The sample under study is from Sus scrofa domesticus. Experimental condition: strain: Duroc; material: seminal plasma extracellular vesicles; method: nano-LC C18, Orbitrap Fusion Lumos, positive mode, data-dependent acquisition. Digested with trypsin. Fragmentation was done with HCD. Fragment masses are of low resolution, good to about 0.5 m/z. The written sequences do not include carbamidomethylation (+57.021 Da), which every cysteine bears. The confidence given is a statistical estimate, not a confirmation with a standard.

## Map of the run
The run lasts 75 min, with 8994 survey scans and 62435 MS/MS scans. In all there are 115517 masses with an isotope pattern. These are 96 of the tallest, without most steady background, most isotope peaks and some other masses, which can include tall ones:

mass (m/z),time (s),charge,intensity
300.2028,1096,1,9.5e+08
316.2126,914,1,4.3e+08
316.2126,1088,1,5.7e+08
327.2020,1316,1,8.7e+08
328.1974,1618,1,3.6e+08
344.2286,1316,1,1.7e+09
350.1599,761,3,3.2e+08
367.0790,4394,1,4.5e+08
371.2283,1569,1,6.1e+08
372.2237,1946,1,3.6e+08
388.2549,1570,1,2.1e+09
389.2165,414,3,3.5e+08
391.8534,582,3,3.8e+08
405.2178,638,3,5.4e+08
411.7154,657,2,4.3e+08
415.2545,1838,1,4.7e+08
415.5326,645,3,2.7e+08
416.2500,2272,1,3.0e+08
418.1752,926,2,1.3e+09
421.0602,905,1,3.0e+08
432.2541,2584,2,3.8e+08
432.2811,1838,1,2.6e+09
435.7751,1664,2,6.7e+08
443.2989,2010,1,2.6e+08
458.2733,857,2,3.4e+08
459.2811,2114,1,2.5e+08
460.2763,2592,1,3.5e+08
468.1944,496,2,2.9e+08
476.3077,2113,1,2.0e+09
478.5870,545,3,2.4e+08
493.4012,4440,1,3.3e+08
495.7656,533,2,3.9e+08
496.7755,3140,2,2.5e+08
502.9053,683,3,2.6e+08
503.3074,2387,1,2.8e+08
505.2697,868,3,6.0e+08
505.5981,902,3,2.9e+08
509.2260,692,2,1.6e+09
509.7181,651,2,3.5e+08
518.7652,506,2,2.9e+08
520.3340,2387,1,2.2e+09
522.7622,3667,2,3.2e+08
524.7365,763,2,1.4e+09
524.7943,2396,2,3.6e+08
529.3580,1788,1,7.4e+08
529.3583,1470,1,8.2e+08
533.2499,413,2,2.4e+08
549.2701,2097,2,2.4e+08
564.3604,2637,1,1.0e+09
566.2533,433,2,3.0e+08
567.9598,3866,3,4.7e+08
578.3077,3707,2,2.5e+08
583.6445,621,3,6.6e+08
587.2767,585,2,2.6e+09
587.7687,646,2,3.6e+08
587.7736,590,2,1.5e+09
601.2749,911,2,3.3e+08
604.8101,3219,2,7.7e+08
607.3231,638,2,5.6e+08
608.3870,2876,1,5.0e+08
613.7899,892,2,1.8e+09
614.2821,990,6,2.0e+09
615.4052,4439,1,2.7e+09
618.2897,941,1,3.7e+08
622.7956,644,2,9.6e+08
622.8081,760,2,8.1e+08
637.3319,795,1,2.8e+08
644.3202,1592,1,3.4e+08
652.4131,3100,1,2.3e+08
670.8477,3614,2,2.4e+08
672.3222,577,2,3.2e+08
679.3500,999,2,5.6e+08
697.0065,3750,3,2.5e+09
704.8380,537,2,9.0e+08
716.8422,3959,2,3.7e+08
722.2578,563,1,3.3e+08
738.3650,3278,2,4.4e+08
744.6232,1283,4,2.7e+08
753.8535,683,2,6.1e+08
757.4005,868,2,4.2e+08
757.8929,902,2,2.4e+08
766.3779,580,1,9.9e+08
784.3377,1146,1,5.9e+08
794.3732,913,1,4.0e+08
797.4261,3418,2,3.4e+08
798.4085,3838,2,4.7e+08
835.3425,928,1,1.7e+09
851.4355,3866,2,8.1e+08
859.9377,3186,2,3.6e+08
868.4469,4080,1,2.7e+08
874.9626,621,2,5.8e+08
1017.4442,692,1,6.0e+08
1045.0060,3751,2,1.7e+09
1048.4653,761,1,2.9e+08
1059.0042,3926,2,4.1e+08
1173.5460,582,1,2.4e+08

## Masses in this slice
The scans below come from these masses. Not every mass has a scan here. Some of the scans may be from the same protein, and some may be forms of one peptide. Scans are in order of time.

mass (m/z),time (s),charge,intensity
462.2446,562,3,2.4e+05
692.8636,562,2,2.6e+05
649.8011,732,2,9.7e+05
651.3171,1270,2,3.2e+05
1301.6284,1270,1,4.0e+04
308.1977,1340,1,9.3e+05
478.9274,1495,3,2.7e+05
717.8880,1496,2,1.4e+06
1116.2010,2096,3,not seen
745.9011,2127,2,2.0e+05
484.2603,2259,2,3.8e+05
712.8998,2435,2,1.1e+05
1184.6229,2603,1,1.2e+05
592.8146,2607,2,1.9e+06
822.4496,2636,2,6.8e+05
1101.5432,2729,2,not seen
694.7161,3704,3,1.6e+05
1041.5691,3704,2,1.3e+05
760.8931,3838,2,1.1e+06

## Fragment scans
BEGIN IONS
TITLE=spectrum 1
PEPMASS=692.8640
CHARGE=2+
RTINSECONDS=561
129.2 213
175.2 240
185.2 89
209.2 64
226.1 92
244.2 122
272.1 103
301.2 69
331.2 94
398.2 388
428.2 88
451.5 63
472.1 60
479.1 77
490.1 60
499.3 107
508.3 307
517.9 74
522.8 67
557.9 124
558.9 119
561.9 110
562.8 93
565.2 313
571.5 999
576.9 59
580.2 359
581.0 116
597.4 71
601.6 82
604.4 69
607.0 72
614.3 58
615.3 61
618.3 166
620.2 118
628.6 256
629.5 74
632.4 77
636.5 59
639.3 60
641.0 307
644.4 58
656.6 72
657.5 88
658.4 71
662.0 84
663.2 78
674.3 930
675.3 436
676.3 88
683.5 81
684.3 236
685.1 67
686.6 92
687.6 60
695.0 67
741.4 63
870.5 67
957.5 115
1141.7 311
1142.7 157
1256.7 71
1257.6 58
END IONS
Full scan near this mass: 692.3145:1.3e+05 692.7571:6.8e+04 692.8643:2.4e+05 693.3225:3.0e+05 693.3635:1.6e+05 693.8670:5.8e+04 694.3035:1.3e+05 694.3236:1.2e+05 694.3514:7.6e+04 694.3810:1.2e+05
Explained peaks:
- y_1, 175.2
- b_2-18, 226.1
- b_2, 244.2
- y_2, 272.1
- b_4, 428.2
- y_4, 499.3
- y_9^2, 522.8
- y_10^2, 571.5
- b_6, 644.4
- y_7, 870.5
- y_8, 957.5
- y_10, 1141.7
- y_10 13C, 1142.7
- y_11, 1256.7
- y_11 13C, 1257.6
Best match: KDPSSENKNLPR
Probability: 99%
Other possibilities: -

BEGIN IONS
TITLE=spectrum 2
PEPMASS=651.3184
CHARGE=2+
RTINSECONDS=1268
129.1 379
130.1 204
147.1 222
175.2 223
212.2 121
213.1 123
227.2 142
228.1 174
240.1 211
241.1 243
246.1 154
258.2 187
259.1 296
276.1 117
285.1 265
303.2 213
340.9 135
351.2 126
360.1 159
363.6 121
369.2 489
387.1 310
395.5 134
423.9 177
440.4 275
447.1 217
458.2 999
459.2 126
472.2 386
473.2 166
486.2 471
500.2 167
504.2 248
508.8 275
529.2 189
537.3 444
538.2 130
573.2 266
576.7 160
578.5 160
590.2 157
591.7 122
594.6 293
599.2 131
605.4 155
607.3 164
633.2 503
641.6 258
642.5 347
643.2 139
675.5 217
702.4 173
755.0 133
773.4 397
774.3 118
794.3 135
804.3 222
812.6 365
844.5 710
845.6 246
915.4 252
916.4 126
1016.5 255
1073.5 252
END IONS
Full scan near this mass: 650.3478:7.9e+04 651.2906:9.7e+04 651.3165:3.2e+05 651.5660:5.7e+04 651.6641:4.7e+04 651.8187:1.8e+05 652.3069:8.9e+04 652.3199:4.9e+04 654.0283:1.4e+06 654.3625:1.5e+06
Explained peaks:
- b_2, 129.1
- y_1, 175.2
- y_2-18, 228.1
- b_3-18, 240.1
- y_2, 246.1
- b_3, 258.2
- y_3-18, 285.1
- y_3, 303.2
- b_4-18, 369.2
- b_4, 387.1
- b_5, 458.2
- b_6, 529.2
- y_6, 573.2
- prec-18^2, 642.5
- y_7, 702.4
- y_8, 773.4
- y_8 13C, 774.3
- y_9, 844.5
- y_9 13C, 845.6
- y_10, 915.4
- y_10 13C, 916.4
Best match: AGEEAAAEGGRGAR
Probability: 98%
Other possibilities: -

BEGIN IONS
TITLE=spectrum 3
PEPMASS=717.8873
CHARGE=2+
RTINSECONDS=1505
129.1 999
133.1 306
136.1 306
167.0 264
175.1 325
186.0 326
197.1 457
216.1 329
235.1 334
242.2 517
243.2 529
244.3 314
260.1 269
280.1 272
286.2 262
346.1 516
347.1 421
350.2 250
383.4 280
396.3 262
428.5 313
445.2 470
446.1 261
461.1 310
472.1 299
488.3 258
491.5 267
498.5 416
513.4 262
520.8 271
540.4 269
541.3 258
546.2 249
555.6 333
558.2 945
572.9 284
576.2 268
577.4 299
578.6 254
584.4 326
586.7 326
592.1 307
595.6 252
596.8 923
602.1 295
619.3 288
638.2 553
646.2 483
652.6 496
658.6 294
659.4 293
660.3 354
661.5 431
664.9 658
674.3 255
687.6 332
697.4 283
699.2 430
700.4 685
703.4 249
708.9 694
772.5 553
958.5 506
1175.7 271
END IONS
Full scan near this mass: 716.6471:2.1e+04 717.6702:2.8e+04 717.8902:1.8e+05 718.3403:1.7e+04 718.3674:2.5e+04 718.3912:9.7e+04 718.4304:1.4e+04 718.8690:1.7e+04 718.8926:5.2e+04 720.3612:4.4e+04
Explained peaks:
- y_2, 260.1
- b_4, 445.2
- b_5-18, 540.4
- b_5, 558.2
- y_5, 592.1
- prec-18^2, 708.9
- b_7, 772.5
- b_9, 958.5
- b_11, 1175.7
Best match: TSKKITIADCGQI
Probability: 99%
Other possibilities: -

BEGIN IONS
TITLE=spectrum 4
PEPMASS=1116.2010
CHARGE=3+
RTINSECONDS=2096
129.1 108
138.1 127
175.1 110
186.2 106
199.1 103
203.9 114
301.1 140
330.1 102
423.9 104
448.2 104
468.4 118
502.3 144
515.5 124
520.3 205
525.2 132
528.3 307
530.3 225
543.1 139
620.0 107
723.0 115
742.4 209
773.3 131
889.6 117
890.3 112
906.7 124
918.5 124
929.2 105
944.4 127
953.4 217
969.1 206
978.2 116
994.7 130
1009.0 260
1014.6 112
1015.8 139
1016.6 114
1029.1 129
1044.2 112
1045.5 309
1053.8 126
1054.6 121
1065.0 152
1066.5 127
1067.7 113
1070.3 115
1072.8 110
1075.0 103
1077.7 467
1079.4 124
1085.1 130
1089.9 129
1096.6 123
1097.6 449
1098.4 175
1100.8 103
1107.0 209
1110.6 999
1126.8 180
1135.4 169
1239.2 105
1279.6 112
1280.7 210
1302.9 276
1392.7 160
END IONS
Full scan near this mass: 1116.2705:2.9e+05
Explained peaks: no ion series assigned
Best match: no reliable match

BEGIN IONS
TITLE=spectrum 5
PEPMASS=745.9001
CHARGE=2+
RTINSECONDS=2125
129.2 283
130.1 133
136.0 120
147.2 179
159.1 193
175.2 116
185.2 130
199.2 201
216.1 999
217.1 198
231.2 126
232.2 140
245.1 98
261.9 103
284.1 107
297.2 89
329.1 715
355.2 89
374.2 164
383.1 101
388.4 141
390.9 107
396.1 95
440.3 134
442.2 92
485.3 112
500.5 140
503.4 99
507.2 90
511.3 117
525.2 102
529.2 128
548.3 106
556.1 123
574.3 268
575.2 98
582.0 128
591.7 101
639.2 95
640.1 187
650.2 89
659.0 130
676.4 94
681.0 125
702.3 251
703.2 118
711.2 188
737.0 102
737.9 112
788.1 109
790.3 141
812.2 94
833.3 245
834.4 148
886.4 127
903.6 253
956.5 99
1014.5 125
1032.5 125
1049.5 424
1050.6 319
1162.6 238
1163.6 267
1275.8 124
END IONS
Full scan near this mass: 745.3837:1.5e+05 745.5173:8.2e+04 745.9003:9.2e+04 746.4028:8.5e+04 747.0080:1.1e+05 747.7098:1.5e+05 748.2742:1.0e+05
Explained peaks:
- b_2, 216.1
- b_3, 329.1
- y_3, 374.2
- b_4, 442.2
- y_4, 503.4
- b_5-18, 511.3
- y_9^2, 525.2
- b_5, 529.2
- y_5, 574.3
- y_5 13C, 575.2
- y_10^2, 582.0
- y_6 or y_12^2, 702.3
- prec-18^2, 737.0
- y_7, 833.3
- y_7 13C, 834.4
- y_9-17, 1032.5
- y_9, 1049.5
- y_9 13C, 1050.6
- y_10, 1162.6
Best match: SQLLSEMKAENIK
Probability: 99%
Other possibilities: -

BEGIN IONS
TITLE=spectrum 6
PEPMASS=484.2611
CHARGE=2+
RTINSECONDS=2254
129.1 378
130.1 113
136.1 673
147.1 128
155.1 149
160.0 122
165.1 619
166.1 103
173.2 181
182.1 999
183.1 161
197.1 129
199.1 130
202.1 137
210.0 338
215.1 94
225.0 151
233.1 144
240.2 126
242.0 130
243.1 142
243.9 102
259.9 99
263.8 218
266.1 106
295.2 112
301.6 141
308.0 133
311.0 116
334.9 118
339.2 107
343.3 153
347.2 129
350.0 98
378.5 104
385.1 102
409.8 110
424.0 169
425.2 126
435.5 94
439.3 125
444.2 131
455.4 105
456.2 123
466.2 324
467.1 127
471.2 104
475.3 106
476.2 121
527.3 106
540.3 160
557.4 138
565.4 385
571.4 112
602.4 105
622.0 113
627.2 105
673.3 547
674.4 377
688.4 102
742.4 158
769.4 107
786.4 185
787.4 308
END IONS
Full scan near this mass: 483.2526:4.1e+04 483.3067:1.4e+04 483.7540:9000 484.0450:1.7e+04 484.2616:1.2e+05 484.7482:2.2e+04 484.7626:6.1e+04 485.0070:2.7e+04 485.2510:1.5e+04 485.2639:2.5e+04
Explained peaks:
- immonium Y, 136.1
- y_1, 182.1
- a_2, 202.1
- y_2, 295.2
- b_5, 471.2
- prec-18^2, 475.3
- b_6-18, 540.3
- b_7, 673.3
- b_8-17, 769.4
- b_8, 786.4
Best match: KTAGLSDLY
Probability: 75%
Other possibilities: -

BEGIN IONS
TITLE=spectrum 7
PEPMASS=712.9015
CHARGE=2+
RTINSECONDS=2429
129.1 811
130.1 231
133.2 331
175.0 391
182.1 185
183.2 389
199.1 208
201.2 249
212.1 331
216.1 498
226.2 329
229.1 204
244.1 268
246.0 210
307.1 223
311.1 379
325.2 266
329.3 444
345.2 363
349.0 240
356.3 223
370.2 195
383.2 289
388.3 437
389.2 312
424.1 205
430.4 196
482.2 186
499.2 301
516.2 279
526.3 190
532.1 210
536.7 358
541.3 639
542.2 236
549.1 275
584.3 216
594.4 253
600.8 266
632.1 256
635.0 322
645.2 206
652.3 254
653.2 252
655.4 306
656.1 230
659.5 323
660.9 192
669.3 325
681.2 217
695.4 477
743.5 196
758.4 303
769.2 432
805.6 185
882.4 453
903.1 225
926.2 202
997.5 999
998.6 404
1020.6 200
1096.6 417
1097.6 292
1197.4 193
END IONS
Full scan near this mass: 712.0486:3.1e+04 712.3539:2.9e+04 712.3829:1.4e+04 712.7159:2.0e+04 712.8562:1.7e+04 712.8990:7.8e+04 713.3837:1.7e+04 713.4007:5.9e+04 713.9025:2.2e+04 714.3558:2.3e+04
Explained peaks:
- y_1, 175.0
- b_2-18, 183.2
- b_2, 201.2
- b_3-18, 311.1
- y_3, 345.2
- y_9^2, 499.2
- b_5-17, 526.3
- y_5, 541.3
- y_5 13C, 542.2
- y_10^2, 549.1
- y_6, 655.4
- y_7, 769.2
- y_8, 882.4
- y_9, 997.5
- y_9 13C, 998.6
- y_10, 1096.6
- y_10 13C, 1097.6
Best match: LSQVDLNNPVAVR
Probability: 99%
Other possibilities: -

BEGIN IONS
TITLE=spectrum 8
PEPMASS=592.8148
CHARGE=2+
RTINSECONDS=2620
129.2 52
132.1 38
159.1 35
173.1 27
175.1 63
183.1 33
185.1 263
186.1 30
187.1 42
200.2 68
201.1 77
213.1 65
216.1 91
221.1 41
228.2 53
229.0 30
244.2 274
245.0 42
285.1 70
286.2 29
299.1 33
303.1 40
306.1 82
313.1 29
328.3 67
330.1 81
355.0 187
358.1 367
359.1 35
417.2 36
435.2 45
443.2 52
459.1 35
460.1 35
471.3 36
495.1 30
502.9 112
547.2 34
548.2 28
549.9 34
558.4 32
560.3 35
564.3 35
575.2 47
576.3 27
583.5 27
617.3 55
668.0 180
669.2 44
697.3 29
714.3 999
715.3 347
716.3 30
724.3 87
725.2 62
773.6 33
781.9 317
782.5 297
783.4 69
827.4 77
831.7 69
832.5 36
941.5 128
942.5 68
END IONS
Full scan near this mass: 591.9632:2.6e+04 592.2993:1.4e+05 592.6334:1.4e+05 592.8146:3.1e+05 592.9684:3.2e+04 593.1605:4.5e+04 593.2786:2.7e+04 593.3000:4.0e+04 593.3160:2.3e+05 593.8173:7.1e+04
Explained peaks:
- immonium W, 159.1
- y_1, 175.1
- a_2, 216.1
- b_2, 244.2
- y_2, 303.1
- a_3, 330.1
- b_3, 358.1
- b_3 13C, 359.1
- a_4, 443.2
- y_4, 459.1
- y_5, 560.3
- y_6, 617.3
- y_7, 714.3
- y_7 13C, 715.3
- y_8, 827.4
- y_9, 941.5
- y_9 13C, 942.5
Best match: GWNLPGTGVQR
Probability: 99%
Other possibilities: -

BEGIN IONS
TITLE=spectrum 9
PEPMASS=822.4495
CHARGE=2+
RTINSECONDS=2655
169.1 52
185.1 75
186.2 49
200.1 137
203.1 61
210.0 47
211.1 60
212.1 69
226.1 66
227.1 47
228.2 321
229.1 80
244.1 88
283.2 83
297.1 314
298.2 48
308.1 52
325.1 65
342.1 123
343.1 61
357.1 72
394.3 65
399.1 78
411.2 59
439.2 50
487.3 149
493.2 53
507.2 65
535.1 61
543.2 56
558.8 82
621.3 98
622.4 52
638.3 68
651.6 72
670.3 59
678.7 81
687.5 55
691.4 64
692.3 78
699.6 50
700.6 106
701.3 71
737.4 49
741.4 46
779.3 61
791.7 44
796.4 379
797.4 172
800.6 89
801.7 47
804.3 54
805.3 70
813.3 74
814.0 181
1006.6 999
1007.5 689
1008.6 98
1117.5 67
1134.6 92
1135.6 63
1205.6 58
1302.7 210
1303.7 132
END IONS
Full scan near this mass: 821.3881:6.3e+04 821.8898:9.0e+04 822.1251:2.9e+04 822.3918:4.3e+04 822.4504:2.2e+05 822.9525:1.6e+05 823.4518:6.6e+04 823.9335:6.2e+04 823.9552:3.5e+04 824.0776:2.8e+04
Explained peaks:
- a_2, 200.1
- b_2-18, 210.0
- b_2-17, 211.1
- b_2, 228.2
- b_3-17, 325.1
- b_3, 342.1
- y_3-17, 357.1
- a_4, 411.2
- b_4, 439.2
- y_4, 487.3
- b_5-17, 493.2
- y_10-18^2, 558.8
- b_6-17, 621.3
- b_6-17 13C, 622.4
- b_6, 638.3
- y_7-17, 779.3
- y_7, 796.4
- y_7 13C, 797.4
- y_9, 1006.6
- y_9 13C, 1007.5
- y_10-17, 1117.5
- y_10, 1134.6
- y_10 13C, 1135.6
- y_11, 1205.6
- y_12, 1302.7
- y_12 13C, 1303.7
Best match: NLNPAQPLPPDLQAR
Probability: 99%
Other possibilities: -

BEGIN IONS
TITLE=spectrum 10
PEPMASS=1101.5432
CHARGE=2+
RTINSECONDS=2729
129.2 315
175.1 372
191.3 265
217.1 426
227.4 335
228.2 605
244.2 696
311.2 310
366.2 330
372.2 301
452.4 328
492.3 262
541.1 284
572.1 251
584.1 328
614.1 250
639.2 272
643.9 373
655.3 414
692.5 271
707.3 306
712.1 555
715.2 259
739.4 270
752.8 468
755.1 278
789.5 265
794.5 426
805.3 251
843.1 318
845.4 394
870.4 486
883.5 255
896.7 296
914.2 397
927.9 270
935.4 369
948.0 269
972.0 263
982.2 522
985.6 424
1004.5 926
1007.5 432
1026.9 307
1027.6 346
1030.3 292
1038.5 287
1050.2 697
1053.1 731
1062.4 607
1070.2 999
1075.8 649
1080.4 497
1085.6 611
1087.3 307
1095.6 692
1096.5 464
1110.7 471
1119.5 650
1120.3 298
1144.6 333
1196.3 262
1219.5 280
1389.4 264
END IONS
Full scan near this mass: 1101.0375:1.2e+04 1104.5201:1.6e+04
Explained peaks: no ion series assigned
Best match: none found

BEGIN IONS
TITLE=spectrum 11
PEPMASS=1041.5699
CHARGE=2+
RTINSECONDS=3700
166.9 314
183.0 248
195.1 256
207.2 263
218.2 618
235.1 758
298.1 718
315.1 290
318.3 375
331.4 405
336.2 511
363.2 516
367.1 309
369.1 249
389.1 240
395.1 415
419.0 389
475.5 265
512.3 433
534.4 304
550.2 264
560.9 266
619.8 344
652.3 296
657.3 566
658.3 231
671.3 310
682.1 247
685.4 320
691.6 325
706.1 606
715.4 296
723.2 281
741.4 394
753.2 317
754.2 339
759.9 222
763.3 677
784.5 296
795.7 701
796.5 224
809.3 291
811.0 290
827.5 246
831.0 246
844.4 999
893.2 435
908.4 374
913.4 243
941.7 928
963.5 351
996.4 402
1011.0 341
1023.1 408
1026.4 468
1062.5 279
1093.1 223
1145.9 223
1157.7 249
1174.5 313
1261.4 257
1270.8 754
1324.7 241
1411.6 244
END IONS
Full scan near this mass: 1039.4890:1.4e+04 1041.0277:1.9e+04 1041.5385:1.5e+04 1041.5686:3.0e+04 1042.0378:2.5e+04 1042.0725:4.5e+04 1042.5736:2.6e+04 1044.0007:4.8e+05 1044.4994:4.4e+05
Explained peaks:
- a_2, 207.2
- y_2, 218.2
- b_2, 235.1
- b_3-18, 318.3
- y_3, 331.4
- b_3, 336.2
- a_5, 550.2
- b_6-18, 657.3
- b_6-18 13C, 658.3
- y_6, 671.3
- y_14^2, 753.2
- a_7, 784.5
- b_9, 996.4
- y_11, 1157.7
- y_12, 1270.8
- b_13, 1411.6
Best match: SFTELPHLAGTEQNLLLAK
Probability: 99%
Other possibilities: -

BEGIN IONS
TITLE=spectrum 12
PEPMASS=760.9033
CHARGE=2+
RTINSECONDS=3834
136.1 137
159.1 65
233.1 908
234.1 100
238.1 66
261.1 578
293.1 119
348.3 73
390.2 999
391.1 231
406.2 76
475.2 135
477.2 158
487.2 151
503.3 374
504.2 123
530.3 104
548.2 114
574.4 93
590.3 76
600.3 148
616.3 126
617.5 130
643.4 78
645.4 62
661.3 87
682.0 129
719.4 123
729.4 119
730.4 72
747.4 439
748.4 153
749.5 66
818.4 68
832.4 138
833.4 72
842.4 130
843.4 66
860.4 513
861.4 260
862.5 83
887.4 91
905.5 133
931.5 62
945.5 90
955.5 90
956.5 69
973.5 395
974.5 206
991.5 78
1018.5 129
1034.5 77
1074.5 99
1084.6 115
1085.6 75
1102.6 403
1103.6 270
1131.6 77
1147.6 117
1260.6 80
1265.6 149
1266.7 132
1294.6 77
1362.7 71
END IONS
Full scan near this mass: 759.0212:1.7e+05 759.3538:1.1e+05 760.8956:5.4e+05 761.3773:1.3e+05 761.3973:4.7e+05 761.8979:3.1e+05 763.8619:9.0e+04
Explained peaks:
- a_2, 233.1
- b_2, 261.1
- b_3, 348.3
- y_9^2, 487.2
- b_5-18, 530.3
- b_5, 548.2
- y_5, 574.4
- b_6-18, 617.5
- y_6-18, 643.4
- y_6, 661.3
- b_8-18, 842.4
- b_8, 860.4
- b_8 13C, 861.4
- y_9-18, 955.5
- y_9, 973.5
- y_9 13C, 974.5
- y_12, 1260.6
Best match: IFSSLSPKSQDPSK
Probability: 50%
Other possibilities: -

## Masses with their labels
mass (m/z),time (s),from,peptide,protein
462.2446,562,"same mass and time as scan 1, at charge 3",KDPSSENKNLPR,NAALAD2
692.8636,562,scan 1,KDPSSENKNLPR,NAALAD2
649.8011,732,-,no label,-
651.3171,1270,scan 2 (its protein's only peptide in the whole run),AGEEAAAEGGRGAR,Neuropeptide FF receptor 1 (A0A8D0ZER4) (rests on one peptide)
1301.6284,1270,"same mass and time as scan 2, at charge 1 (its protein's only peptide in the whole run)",AGEEAAAEGGRGAR,Neuropeptide FF receptor 1 (A0A8D0ZER4) (rests on one peptide)
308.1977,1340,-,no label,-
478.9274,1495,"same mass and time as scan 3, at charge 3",TSKKITIADCGQI,PPIA
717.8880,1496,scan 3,TSKKITIADCGQI,PPIA
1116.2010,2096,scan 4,no label,-
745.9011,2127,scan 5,SQLLSEMKAENIK,NAALAD2
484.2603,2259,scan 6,KTAGLSDLY (uncertain),"Tumor susceptibility gene 101 protein (A0A8D1Y5F6), if the peptide is right"
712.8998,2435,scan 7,LSQVDLNNPVAVR,NAALAD2
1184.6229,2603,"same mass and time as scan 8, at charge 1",GWNLPGTGVQR,NAALAD2
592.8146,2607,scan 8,GWNLPGTGVQR,NAALAD2
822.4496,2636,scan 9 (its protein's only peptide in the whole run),NLNPAQPLPPDLQAR,ILDR1 (rests on one peptide)
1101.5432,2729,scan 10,no label,-
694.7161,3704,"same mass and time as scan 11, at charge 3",SFTELPHLAGTEQNLLLAK,NAALAD2
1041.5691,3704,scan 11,SFTELPHLAGTEQNLLLAK,NAALAD2
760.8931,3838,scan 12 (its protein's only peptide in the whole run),IFSSLSPKSQDPSK (only a guess),"ACTC1, if the peptide is right (rests on one peptide)"

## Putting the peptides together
- Scans 1, 5, 7, 8 and 11: 5 peptides of N-acetylated-alpha-linked acidic dipeptidase 2 (NAALAD2, A0A8D1G8N6). These scans cover residues 49-61, 66-84, 235-245, 490-501 and 640-652 of its 741 residues.